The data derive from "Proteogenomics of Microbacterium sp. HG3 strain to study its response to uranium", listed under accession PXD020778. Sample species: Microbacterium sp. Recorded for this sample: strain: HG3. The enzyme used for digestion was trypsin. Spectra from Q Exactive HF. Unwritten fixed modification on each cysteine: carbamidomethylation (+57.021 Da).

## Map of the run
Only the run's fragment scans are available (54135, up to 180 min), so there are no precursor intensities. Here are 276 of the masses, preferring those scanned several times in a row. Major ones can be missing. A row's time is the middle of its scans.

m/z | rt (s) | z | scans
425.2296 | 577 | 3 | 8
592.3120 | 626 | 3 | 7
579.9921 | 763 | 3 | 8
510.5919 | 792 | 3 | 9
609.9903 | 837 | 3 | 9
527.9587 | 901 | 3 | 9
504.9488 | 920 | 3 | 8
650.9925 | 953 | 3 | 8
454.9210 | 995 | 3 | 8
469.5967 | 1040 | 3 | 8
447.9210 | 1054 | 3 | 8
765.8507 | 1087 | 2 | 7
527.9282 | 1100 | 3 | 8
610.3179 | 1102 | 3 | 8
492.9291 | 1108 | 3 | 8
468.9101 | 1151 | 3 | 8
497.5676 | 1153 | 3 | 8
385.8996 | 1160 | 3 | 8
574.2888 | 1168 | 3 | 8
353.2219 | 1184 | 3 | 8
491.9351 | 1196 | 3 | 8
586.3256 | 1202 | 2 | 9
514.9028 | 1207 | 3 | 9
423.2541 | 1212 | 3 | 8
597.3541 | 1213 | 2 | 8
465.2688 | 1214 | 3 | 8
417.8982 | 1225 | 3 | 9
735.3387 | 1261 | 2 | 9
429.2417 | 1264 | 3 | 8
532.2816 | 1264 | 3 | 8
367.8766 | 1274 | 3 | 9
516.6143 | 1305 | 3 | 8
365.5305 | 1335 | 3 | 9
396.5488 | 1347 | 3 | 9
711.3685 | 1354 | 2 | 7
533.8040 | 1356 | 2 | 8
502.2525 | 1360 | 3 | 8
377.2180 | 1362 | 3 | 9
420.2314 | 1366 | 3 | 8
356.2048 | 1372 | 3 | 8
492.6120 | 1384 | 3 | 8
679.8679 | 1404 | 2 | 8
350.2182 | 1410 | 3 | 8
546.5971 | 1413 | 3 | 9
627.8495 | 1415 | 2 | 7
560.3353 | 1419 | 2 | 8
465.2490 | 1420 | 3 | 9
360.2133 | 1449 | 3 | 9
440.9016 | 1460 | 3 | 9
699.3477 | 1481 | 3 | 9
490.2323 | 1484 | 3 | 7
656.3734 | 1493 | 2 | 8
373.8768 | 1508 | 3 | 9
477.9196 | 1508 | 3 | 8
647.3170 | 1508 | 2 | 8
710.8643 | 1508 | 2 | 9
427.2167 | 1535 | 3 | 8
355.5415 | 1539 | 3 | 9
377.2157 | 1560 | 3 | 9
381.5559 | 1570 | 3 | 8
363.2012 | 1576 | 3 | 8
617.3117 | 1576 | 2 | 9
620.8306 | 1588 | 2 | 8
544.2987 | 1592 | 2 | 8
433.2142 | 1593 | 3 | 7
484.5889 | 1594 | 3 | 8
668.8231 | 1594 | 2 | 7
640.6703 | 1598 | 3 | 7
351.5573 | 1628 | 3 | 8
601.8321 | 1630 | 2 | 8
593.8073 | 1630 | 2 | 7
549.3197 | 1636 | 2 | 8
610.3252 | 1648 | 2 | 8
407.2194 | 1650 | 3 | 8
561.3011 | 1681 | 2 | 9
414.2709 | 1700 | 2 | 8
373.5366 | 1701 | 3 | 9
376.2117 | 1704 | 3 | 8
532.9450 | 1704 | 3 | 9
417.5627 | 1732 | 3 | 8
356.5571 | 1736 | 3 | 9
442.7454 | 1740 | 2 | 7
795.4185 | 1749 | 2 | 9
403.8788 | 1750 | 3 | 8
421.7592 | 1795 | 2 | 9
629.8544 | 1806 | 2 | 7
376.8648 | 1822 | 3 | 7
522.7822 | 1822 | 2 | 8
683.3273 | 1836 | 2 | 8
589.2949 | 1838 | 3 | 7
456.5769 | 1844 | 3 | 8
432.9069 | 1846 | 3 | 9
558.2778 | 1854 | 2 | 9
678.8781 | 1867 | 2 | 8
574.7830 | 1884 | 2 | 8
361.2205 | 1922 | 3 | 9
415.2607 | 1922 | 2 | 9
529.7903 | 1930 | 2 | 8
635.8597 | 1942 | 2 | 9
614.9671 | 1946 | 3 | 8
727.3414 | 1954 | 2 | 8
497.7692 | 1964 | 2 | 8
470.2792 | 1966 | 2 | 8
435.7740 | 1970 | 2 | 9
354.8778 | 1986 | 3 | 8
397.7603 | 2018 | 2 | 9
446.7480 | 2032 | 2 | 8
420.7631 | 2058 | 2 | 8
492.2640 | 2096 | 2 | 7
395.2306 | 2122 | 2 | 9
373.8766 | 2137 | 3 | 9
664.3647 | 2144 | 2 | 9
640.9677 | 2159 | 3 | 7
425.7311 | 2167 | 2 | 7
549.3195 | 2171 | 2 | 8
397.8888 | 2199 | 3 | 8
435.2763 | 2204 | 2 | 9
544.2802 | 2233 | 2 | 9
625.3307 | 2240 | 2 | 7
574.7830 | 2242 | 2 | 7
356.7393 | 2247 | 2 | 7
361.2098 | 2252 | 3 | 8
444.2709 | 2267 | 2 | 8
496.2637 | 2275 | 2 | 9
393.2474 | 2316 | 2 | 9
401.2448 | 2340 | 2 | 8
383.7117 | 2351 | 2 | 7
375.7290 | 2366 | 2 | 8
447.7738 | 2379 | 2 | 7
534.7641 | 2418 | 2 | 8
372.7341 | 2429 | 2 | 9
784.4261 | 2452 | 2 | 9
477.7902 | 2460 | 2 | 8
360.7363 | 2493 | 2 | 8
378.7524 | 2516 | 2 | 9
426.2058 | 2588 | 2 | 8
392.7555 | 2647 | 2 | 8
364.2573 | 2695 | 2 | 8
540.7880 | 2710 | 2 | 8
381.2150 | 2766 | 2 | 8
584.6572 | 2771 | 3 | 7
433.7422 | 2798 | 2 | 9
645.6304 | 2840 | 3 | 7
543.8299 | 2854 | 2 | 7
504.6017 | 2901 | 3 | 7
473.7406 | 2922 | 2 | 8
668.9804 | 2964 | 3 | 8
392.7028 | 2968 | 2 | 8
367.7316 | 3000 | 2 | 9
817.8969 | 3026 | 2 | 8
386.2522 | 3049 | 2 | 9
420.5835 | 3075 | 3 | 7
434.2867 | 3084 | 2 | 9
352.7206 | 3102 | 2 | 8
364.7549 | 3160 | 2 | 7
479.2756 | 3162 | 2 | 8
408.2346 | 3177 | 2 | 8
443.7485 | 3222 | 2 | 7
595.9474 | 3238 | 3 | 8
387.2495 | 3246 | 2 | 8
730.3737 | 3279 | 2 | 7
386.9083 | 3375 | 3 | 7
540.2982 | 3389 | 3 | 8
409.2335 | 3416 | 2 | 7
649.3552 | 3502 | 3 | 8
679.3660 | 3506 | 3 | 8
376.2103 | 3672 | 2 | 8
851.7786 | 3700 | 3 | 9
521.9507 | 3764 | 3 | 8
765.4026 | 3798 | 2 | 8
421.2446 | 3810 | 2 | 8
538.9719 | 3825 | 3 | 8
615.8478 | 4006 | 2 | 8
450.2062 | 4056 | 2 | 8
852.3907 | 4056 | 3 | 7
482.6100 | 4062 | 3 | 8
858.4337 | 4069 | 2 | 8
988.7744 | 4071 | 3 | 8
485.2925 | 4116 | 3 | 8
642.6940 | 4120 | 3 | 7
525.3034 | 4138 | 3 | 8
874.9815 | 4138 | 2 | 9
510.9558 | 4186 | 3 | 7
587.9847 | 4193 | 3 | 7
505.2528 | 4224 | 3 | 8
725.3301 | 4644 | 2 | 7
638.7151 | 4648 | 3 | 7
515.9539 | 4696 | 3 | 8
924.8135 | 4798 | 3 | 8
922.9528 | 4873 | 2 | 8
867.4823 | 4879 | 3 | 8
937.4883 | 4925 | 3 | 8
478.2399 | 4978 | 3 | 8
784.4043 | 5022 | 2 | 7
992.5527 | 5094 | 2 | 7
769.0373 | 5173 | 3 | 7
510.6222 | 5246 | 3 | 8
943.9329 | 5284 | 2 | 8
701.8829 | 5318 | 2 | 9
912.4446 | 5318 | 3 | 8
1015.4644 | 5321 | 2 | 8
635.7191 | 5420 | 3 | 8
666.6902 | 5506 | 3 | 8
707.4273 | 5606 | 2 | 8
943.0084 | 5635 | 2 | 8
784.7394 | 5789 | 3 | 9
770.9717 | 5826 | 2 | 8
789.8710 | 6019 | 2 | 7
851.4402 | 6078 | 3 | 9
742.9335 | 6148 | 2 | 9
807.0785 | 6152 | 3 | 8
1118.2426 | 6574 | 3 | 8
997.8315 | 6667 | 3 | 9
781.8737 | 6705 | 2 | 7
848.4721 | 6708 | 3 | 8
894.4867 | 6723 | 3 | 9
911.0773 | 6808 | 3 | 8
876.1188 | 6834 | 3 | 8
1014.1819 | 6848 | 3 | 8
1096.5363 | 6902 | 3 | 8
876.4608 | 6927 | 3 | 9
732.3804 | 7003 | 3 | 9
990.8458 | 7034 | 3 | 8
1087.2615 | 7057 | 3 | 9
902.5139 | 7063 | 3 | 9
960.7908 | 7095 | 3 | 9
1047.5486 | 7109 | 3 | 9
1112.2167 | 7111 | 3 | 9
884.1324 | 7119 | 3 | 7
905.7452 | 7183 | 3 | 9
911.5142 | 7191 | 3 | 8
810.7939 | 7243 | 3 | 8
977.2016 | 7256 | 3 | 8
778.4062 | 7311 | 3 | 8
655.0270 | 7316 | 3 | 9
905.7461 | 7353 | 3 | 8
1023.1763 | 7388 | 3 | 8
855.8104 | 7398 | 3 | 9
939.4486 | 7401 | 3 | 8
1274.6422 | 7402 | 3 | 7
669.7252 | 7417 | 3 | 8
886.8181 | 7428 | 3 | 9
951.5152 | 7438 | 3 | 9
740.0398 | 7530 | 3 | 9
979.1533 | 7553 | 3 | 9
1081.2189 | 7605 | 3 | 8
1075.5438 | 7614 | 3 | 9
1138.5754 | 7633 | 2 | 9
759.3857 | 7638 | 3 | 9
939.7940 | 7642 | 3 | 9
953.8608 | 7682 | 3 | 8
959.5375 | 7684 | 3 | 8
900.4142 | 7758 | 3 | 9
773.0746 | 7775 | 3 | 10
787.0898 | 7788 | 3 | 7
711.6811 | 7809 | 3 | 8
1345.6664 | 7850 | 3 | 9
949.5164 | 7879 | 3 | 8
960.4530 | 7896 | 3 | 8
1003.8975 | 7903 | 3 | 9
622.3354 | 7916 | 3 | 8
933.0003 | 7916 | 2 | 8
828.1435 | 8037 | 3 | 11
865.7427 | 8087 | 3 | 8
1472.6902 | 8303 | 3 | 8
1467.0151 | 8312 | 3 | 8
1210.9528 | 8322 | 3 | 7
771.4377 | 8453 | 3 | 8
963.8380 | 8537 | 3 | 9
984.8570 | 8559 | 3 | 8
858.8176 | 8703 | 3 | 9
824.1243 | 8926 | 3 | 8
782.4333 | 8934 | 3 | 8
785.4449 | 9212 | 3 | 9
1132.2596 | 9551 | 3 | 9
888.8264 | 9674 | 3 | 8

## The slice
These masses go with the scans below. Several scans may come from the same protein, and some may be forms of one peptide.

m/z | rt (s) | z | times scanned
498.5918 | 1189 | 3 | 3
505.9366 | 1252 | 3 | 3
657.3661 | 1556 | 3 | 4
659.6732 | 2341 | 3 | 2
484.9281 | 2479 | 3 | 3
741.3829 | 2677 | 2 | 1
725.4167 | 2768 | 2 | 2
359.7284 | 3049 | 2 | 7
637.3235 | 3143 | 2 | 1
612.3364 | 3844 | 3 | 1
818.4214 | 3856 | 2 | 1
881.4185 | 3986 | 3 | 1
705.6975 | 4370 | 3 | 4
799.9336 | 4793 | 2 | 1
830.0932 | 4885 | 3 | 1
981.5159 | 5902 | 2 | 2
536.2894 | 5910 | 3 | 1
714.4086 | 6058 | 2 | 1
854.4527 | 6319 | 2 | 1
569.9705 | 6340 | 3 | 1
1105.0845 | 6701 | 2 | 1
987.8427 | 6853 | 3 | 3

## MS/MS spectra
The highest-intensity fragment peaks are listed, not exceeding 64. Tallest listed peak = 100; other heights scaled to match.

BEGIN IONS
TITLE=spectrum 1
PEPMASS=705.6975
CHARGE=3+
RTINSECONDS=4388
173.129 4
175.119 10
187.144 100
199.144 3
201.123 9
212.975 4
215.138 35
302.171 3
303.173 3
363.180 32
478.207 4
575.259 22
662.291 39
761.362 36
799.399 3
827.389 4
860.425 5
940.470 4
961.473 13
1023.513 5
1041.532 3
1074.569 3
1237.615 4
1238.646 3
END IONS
Peak assignments: y1 +R = 175.119, y3 +MG = 363.180, y4 +D = 478.207, y5 +P = 575.259, y6 +S = 662.291, y7 +V = 761.362, y8 +V = 860.425, y9 +T = 961.473, y10 +L = 1074.569, b2 +TL = 215.138, b3 +S = 302.171, b7 = 799.399, b9 +EI = 1041.532, b9-H2O = 1023.513, b11-NH3 = 1238.646, a2 = 187.144, int(LS-CO) = 173.129, int(VV) = 199.144, int(LS) = 201.123
Candidates:
1) TLSPEDREILTVVSPDMGR (99%)

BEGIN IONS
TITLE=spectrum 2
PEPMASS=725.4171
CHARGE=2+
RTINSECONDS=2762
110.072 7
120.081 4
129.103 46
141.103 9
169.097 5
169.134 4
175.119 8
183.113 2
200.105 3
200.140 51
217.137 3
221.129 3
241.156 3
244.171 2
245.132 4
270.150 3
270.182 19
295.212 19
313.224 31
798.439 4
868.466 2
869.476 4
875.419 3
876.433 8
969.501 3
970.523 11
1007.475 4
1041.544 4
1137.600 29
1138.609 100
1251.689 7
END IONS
Peak assignments: y1 +R = 175.119, y7 = 868.466, y8 +T = 969.501, y10 +PA = 1137.600, b2 +AK = 200.140, b3 +I = 313.224, b2-NH3 = 183.113, b3-H2O = 295.212, imm(F) = 120.081
Candidates:
1) AKIPATAFYIAQR (90%)

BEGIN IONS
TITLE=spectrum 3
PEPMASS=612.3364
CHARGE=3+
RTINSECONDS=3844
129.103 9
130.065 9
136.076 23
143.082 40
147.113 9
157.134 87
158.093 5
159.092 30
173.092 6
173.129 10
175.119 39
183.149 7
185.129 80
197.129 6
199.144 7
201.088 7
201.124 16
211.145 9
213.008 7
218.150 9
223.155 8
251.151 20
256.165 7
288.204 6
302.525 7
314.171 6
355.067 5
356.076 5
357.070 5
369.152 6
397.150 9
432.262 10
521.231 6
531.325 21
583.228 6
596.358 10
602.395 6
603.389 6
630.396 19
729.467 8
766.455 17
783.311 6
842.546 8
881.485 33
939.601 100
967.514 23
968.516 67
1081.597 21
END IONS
Peak assignments: y1 +R = 175.119, y4 +ASV = 432.262, y5 +V = 531.325, y6 +V = 630.396, y7 +V = 729.467, y8 +L = 842.546, y9 +P = 939.601, b2 +IA = 185.129, b3 +E = 314.171, y1-NH3 = 158.093, a2 = 157.134, int(AE-CO) = 173.092, int(PL-CO) = 183.149, int(VV) = 199.144, int(AE) = 201.088, int(PL) = 211.145, int(SGDH) = 397.150, imm(W) = 159.092
Candidates:
1) IAEWSGDHPLVVVASVR (90%)

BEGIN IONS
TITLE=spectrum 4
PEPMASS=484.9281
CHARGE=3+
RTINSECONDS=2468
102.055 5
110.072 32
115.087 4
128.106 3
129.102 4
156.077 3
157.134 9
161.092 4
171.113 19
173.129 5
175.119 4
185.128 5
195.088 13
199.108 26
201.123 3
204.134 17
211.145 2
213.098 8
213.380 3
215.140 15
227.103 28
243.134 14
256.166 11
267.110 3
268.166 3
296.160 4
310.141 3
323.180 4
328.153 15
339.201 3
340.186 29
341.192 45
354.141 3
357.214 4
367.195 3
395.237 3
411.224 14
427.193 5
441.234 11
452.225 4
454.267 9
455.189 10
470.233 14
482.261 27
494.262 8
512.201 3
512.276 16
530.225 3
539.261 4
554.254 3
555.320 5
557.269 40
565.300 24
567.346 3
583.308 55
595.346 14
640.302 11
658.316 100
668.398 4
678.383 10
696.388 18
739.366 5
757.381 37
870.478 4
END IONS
Peak assignments: y2 +GK = 204.134, y3 +H = 341.192, y4 +E = 470.233, y5 +S = 557.269, y6 +T = 658.316, y7 +V = 757.381, y8 +I = 870.478, b2 +TP = 199.108, b3 +E = 328.153, b4 +L = 441.234, b5 +A = 512.276, b6 +A = 583.308, b7 +I = 696.388, y1-H2O = 129.102, y3-H2O = 323.180, y4-H2O = 452.225, y5-H2O = 539.261, y6-H2O = 640.302, y7-H2O = 739.366, b3-H2O = 310.141, b5-H2O = 494.262, b6-H2O = 565.300, b7-H2O = 678.383, a2 = 171.113, a7 = 668.398, int(LA-CO) = 157.134, int(VT-CO) = 173.129, int(LA) = 185.128, int(HG) = 195.088, int(VT) = 201.123, int(EL-CO) = 215.140, int(PE) = 227.103, int(EL) = 243.134, int(LAA) = 256.166, int(EH) = 267.110, int(PEL) = 340.186, int(SEH) = 354.141, int(PELA) = 411.224, int(TSEH) = 455.189, int(PELAA) = 482.261, int(PELAAI) = 595.346, imm(E) = 102.055, imm(H) = 110.072
Candidates:
1) TPELAAIVTSEHGK (99%)

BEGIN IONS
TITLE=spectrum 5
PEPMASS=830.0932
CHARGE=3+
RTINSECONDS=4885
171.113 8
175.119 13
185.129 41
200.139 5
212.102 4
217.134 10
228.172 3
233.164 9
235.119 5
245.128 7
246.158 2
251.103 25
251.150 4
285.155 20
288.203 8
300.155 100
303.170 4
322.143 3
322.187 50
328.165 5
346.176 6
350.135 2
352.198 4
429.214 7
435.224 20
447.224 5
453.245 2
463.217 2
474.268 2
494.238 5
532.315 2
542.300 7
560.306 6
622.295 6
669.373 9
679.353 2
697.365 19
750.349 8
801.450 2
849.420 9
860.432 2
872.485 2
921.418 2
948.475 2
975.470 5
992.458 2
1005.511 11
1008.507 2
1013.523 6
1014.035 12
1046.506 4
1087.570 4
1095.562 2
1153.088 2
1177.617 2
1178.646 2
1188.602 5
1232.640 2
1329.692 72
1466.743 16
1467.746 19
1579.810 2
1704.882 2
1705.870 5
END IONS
Peak assignments: y1 +R = 175.119, y2 +F = 322.187, y4 +GD = 494.238, y5 +Q = 622.295, y6 +Q = 750.349, y7 +V = 849.420, y9 +GV = 1005.511, y11 +NL = 1232.640, y12 +P = 1329.692, y13 +H = 1466.743, y18 2+ = 1013.523, b2 +IA = 185.129, b3 +D = 300.155, b4 +Y = 463.217, a4 = 435.224, int(LG) = 171.113, int(PN) = 212.102, int(PF-CO) = 217.134, int(HP) = 235.119, int(PF) = 245.128, int(LH) = 251.150, int(NLG) = 285.155, int(PFT-H2O) = 328.165, int(PFT) = 346.176, int(ADY) = 350.135, int(TLH) = 352.198, int(PFTT) = 447.224, int(TTLH) = 453.245, int(PFTTL) = 560.306, int(PFTTLH) = 697.365, y13 M+1 = 1467.746
Candidates:
1) IADYPFTTLHPNLGVVQQGDFR (99%)
Further peaks fit a co-eluting peptide: LFPEQTDHYAVVNTADLVEAVR (3+, m/z 829.76): y4 = 474.268, y7 = 801.450, y8 = 872.485, y10 = 1087.570

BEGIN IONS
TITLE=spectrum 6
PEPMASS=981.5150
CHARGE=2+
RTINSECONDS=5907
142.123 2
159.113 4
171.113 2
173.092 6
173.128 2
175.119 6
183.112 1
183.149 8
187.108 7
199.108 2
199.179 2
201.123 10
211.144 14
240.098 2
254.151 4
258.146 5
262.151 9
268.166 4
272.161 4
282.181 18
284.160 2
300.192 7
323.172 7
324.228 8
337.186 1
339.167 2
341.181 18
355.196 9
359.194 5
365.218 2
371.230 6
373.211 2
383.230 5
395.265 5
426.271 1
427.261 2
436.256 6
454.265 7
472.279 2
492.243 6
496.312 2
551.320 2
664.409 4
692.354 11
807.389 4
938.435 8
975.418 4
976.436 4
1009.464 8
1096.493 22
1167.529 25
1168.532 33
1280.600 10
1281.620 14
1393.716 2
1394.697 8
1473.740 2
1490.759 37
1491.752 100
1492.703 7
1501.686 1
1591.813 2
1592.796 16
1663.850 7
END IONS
Peak assignments: y1 +R = 175.119, y2 +S = 262.151, y4 +TE = 492.243, y6 +TV = 692.354, y7 +D = 807.389, y8 +M = 938.435, y9 +A = 1009.464, y10 +S = 1096.493, y11 +A = 1167.529, y12 +L = 1280.600, y13 +L = 1393.716, y14 +P = 1490.759, y15 +T = 1591.813, b2 +IS = 201.123, b3 +V = 300.192, b4 +A = 371.230, b5 +T = 472.279, y14-NH3 = 1473.740, b2-H2O = 183.112, b3-H2O = 282.181, b5-H2O = 454.265, b6-H2O = 551.320, b7-H2O = 664.409, a2 = 173.128, int(VAT-H2O) = 254.151, int(SVA) = 258.146, int(VAT) = 272.161, int(PLL) = 324.228, int(SVAT) = 359.194, int(ATPL) = 383.230, int(PLLA) = 395.265, y11 M+1 = 1168.532
Candidates:
1) ISVATPLLASAMDTVTESR (99%)

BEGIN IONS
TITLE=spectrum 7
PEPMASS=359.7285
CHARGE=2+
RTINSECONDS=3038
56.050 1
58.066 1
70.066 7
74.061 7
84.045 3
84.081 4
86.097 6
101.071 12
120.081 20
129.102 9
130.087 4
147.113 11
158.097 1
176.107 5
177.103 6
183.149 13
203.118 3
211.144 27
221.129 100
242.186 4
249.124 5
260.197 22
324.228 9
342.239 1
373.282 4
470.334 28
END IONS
Peak assignments: no ion series assigned
Candidates: no reliable match

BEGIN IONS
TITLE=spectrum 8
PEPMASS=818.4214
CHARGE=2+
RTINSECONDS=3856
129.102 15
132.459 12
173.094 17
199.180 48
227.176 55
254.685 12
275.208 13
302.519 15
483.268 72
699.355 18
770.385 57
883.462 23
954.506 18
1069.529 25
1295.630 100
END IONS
Peak assignments: y5 = 483.268, y7 +TD = 699.355, y8 +A = 770.385, y9 +L = 883.462, y10 +A = 954.506, y11 +D = 1069.529, y13 +PE = 1295.630, b2 +LL = 227.176, a2 = 199.180, int(AT) = 173.094
Candidates:
1) LLNPEDALATDGPGPR (99%)

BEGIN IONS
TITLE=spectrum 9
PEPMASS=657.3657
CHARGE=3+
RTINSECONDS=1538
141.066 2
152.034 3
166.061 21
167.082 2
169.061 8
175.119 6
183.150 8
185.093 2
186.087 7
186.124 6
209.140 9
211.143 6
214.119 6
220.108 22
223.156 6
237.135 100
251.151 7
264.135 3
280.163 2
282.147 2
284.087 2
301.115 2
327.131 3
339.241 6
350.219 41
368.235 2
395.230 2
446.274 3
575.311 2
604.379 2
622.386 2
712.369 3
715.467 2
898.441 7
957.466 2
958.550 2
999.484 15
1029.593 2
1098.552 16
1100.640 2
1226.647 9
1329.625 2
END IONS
Peak assignments: y1 +R = 175.119, y4 +ATV = 446.274, y5 +E = 575.311, y6 +H = 712.369, y8 +GE = 898.441, y9 +T = 999.484, y10 +V = 1098.552, y11 +K = 1226.647, b2 +VH = 237.135, b3 +I = 350.219, a2 = 209.140, int(PS-H2O) = 167.082, int(IP-CO) = 183.150, int(PS) = 185.093, int(IP) = 211.143, int(HI-CO) = 223.156, int(HI) = 251.151, int(PSP-H2O) = 264.135, int(PSP) = 282.147, int(PIK) = 339.241, int(IPSP) = 395.230
Candidates:
1) VHIPSPIKVTGEHEATVR (99%)

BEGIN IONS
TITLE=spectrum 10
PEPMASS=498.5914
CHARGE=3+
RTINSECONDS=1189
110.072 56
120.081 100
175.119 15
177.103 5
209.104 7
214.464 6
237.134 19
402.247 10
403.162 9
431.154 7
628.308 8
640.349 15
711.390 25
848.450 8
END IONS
Peak assignments: y1 +R = 175.119, y4 +GIG = 402.247, y6 +TH = 640.349, y7 +A = 711.390, y8 +H = 848.450, b4-NH3 = 431.154, b6-H2O = 628.308, int(HA) = 209.104, int(VH) = 237.134, imm(H) = 110.072, imm(F) = 120.081
Candidates:
1) QGDFVVHATHGIGR (90%)

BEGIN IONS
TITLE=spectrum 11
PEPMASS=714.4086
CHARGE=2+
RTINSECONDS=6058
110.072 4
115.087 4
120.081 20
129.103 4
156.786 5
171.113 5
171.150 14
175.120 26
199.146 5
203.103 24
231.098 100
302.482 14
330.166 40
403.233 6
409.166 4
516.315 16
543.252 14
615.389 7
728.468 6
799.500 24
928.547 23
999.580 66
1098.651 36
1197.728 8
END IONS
Peak assignments: y1 +R = 175.120, y3 +LD = 403.233, y4 +L = 516.315, y5 +V = 615.389, y6 +L = 728.468, y7 +A = 799.500, y8 +E = 928.547, y9 +A = 999.580, y10 +V = 1098.651, y11 +V = 1197.728, b2 +TE = 231.098, b3 +V = 330.166, a2 = 203.103, int(VA) = 171.113, int(VV-CO) = 171.150, int(VV) = 199.146
Candidates:
1) TEVVAEALVLLDR (99%)

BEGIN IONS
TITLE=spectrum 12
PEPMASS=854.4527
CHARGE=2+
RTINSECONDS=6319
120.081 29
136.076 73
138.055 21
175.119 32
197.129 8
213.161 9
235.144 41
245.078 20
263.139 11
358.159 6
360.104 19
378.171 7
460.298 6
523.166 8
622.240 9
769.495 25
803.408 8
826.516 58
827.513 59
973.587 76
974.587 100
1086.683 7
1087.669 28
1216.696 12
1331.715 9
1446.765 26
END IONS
Peak assignments: y1 +R = 175.119, y7 = 769.495, y8 +G = 826.516, y9 +F = 973.587, y10 +I = 1086.683, b2 +VY = 263.139, b3 +D = 378.171, b5 +DE = 622.240, a2 = 235.144, int(PV) = 197.129, int(VL) = 213.161, int(DE) = 245.078, int(DEI) = 358.159, int(DDE) = 360.104, int(YDDE) = 523.166, imm(F) = 120.081, imm(Y) = 136.076, y8 M+1 = 827.513
Candidates:
1) VYDDEIFGPVLSVVR (99%)

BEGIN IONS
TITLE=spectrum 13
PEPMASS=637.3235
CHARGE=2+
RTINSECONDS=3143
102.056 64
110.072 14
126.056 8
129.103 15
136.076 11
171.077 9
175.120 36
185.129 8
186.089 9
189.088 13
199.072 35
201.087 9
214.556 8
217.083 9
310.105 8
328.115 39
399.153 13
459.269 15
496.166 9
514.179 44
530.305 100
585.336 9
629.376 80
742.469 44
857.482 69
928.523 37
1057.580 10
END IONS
Peak assignments: y1 +R = 175.120, y4 +NAV = 459.269, y5 +A = 530.305, y6 +V = 629.376, y7 +L = 742.469, y8 +D = 857.482, y9 +A = 928.523, y10 +E = 1057.580, b2 +ES = 217.083, b2-H2O = 199.072, b3-H2O = 328.115, b4-H2O = 399.153, b5-H2O = 514.179, a1 = 102.056, a2 = 189.088, int(AN) = 186.089, int(EA) = 201.087
Candidates:
1) ESEADLVANAVR (99%)

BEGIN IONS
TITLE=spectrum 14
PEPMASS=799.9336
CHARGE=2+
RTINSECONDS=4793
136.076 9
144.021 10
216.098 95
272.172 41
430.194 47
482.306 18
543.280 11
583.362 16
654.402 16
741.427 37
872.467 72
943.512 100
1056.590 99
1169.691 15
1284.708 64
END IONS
Peak assignments: y2 +PR = 272.172, y4 +PI = 482.306, y5 +T = 583.362, y6 +A = 654.402, y7 +S = 741.427, y8 +M = 872.467, y9 +A = 943.512, y10 +L = 1056.590, y11 +I = 1169.691, y12 +D = 1284.708, b2 +TN = 216.098, b4 +VD = 430.194, b5 +I = 543.280
Candidates:
1) TNVDILAMSATPIPR (99%)

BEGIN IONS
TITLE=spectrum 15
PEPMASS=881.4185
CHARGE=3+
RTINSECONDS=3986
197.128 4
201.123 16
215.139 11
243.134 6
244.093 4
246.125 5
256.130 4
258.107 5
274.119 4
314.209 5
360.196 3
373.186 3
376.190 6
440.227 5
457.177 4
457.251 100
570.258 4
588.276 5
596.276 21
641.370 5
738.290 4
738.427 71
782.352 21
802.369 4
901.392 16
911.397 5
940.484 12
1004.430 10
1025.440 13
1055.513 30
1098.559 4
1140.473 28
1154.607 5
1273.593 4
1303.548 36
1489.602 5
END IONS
Peak assignments: y3 +ANR = 360.196, y4 +P = 457.251, y6 +AL = 641.370, y7 +P = 738.427, y9 +SD = 940.484, y10 +D = 1055.513, b2 +EL = 243.134, b9 = 901.392, y4-NH3 = 440.227, a2 = 215.139, int(TV) = 201.123, int(QD) = 244.093, int(EQ) = 258.107, int(APGF) = 373.186, int(PGFANT) = 588.276
Candidates:
1) ELEQDTGGAPGFANTVDSDPALPANR (90%)
Further peaks fit a co-eluting peptide: VSSWYDNEWGYSNR (2+, m/z 881.88): y5 = 596.276, y7 = 911.397, y8 = 1025.440, y9 = 1140.473

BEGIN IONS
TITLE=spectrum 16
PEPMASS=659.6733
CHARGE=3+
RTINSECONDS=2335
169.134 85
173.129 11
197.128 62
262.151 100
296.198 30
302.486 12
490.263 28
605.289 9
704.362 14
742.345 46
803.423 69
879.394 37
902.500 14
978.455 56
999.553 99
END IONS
Peak assignments: y2 +SR = 262.151, y4 +LD = 490.263, y5 +D = 605.289, y6 +V = 704.362, y7 +V = 803.423, y8 +V = 902.500, y9 +P = 999.553, b7 = 742.345, b8 +H = 879.394, b9 +V = 978.455, int(VP-CO) = 169.134, int(VP) = 197.128, int(VPV) = 296.198
Candidates:
1) KGEQPSDHVPVVVDLDSR (99%)

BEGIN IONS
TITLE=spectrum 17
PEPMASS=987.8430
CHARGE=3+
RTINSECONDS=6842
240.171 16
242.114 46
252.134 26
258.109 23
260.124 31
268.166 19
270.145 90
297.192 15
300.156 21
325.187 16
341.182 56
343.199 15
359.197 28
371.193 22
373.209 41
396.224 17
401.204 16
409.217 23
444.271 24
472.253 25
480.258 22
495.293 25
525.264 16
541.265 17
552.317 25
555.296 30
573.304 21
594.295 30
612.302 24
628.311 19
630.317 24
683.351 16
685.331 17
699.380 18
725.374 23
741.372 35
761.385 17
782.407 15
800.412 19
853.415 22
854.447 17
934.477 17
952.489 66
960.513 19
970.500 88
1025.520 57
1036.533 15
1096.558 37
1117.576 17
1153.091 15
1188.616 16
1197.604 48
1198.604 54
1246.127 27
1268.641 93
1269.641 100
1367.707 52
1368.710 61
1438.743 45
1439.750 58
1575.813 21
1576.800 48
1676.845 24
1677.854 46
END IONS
Peak assignments: y3 +SFR = 409.217, y4 +A = 480.258, y5 +N = 594.295, y6 +F = 741.372, y6 2+ = 371.193, y7 +L = 854.447, y9 +GN = 1025.520, y10 +A = 1096.558, y11 +T = 1197.604, y12 +A = 1268.641, y13 +V = 1367.707, y14 +A = 1438.743, y15 +H = 1575.813, y16 +T = 1676.845, y19 2+ +AGV = 952.489, b4 = 359.197, b3-H2O = 270.145, b4-H2O = 341.182, b15-H2O = 1368.710, b17-H2O = 1576.800, int(STA-H2O) = 242.114, int(DAA) = 258.109, int(STA) = 260.124, int(ALD) = 300.156, int(AVAT) = 343.199, int(STAL) = 373.209, int(TALD) = 401.204, y11 M+1 = 1198.604, y12 M+1 = 1269.641, y14 M+1 = 1439.750, y16 M+1 = 1677.854
Candidates:
1) VSTALDAALTDAGVTHAVATAGNLFNASFR (99%)

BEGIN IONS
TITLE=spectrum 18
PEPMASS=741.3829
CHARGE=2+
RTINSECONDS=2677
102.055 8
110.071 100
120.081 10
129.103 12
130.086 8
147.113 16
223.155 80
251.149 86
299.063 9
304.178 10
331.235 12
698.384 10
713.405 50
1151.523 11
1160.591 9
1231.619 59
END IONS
Peak assignments: y1 +K = 147.113, y3 +AL = 331.235, y12 = 1160.591, y13 +A = 1231.619, b2 +HL = 251.149, b12 = 1151.523, y1-H2O = 129.103, y1-NH3 = 130.086, b3-H2O = 304.178, a2 = 223.155, imm(E) = 102.055, imm(H) = 110.071
Candidates:
1) HLADGDVSGAVEALK (90%)

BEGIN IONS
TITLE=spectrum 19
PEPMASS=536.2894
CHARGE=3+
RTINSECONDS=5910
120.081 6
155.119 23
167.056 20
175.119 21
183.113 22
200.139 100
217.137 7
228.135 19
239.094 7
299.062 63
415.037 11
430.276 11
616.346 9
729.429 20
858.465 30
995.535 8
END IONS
Peak assignments: y1 +R = 175.119, y4 +LAA = 430.276, y6 +AD = 616.346, y7 +I = 729.429, y8 +E = 858.465, y9 +H = 995.535, b2 +NI = 228.135, a2 = 200.139
Candidates:
1) NIAEIAHEIADLAAR (99%)

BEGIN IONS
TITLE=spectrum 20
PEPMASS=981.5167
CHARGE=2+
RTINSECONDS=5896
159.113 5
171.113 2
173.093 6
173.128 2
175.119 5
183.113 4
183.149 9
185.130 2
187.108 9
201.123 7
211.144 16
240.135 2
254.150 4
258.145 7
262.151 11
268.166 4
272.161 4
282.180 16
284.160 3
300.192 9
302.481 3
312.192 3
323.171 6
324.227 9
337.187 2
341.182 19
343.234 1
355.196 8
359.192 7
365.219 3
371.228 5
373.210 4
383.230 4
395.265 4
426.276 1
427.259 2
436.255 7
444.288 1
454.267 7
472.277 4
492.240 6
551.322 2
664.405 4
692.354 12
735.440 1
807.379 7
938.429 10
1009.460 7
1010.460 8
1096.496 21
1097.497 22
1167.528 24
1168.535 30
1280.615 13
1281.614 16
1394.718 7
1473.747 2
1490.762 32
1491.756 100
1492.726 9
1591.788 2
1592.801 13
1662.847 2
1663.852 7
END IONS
The same precursor as scan 6 and at about the same time. Recurring here: scan 6's y7, y8, y9, y10, y11, y12, y14 and y15.
Peak assignments: y1 +R = 175.119, y2 +S = 262.151, y4 +TE = 492.240, y6 +TV = 692.354, y7 +D = 807.379, y8 +M = 938.429, y9 +A = 1009.460, y10 +S = 1096.496, y11 +A = 1167.528, y12 +L = 1280.615, y14 +PL = 1490.762, y15 +T = 1591.788, y16 +A = 1662.847, b2 +IS = 201.123, b3 +V = 300.192, b4 +A = 371.228, b5 +T = 472.277, b2-H2O = 183.113, b3-H2O = 282.180, b5-H2O = 454.267, b6-H2O = 551.322, b7-H2O = 664.405, a2 = 173.128, a4 = 343.234, int(SVA-H2O) = 240.135, int(VAT-H2O) = 254.150, int(SVA) = 258.145, int(VAT) = 272.161, int(TPL) = 312.192, int(PLL) = 324.227, int(SVAT) = 359.192, int(ATPL) = 383.230, int(PLLA) = 395.265, y9 M+1 = 1010.460, y10 M+1 = 1097.497, y11 M+1 = 1168.535, y12 M+1 = 1281.614
Candidates:
1) ISVATPLLASAMDTVTESR (99%)

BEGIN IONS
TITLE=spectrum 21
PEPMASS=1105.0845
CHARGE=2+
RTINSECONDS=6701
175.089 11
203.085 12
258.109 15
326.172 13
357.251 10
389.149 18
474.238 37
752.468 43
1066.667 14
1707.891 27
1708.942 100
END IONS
Peak assignments: y3 +PLK = 357.251, y8 = 752.468, b2 +MA = 203.085, b4 +EG = 389.149, a2 = 175.089, int(AEG) = 258.109, int(PVE) = 326.172
Candidates:
1) MAEGIPVEGMESLLPAVAGPLK (60%)

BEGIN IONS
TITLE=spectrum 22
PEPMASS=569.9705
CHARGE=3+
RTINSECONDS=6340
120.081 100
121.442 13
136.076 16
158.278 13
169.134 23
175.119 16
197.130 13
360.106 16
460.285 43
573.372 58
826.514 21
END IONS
Peak assignments: y1 +R = 175.119, y4 +SVV = 460.285, y5 +L = 573.372, y8 +GPV = 826.514, int(PV-CO) = 169.134, int(PV) = 197.130, int(DDE) = 360.106, imm(F) = 120.081, imm(Y) = 136.076
Candidates:
1) VYDDEIFGPVLSVVR (90%)

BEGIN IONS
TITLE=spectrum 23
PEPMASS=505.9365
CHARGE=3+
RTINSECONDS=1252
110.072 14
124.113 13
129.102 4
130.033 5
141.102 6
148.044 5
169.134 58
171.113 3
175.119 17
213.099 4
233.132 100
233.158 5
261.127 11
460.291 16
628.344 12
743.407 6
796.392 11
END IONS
Peak assignments: y1 +R = 175.119, y4 +ATL = 460.291, y7 +PAD = 743.407, y12 2+ = 628.344, b2 +M[+15.9949]L = 261.127, a2 = 233.132
Candidates:
1) M[+15.9949]LPTGTRPADATLR (90%)

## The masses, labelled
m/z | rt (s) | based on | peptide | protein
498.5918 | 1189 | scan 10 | QGDFVVHATHGIGR | mfd
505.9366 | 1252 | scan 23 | M[+15.9949]LPTGTRPADATLR | -
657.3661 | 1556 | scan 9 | VHIPSPIKVTGEHEATVR | -
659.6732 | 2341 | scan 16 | KGEQPSDHVPVVVDLDSR | -
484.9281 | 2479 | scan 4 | TPELAAIVTSEHGK | methylmalonate-semialdehyde dehydrogenase (CoA acylating) (A0AAD3X3M2)
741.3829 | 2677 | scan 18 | HLADGDVSGAVEALK | -
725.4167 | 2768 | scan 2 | AKIPATAFYIAQR | rlmB
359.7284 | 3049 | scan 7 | no label | -
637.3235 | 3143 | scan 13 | ESEADLVANAVR | -
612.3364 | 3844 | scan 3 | IAEWSGDHPLVVVASVR | mfd
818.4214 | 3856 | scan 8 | LLNPEDALATDGPGPR | -
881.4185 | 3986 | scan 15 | ELEQDTGGAPGFANTVDSDPALPANR | -
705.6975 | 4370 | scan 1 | TLSPEDREILTVVSPDMGR | -
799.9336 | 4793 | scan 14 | TNVDILAMSATPIPR | mfd
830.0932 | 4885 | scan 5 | IADYPFTTLHPNLGVVQQGDFR | -
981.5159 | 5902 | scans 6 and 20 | ISVATPLLASAMDTVTESR | -
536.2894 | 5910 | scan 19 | NIAEIAHEIADLAAR | -
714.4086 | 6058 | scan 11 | TEVVAEALVLLDR | -
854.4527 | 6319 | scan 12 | VYDDEIFGPVLSVVR | methylmalonate-semialdehyde dehydrogenase (CoA acylating) (A0AAD3X3M2)
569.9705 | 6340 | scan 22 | VYDDEIFGPVLSVVR | methylmalonate-semialdehyde dehydrogenase (CoA acylating) (A0AAD3X3M2)
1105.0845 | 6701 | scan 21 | MAEGIPVEGMESLLPAVAGPLK (uncertain) | mfd, if the peptide is right
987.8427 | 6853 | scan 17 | VSTALDAALTDAGVTHAVATAGNLFNASFR | -

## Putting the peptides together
- Scans 3, 10 and 14: 3 peptides of Transcription-repair coupling factor (mfd, A0ACD4B2W8, Microbacterium maritypicum). These scans cover residues 113-129, 502-515 and 781-795 of its 1191 residues. Scan 21 may belong here too.
- Scans 4, 12 and 22: 2 peptides of methylmalonate-semialdehyde dehydrogenase (CoA acylating) (F6W70_04280, A0AAD3X3M2, Microbacterium maritypicum). These scans cover residues 79-92 and 375-389 of its 494 residues.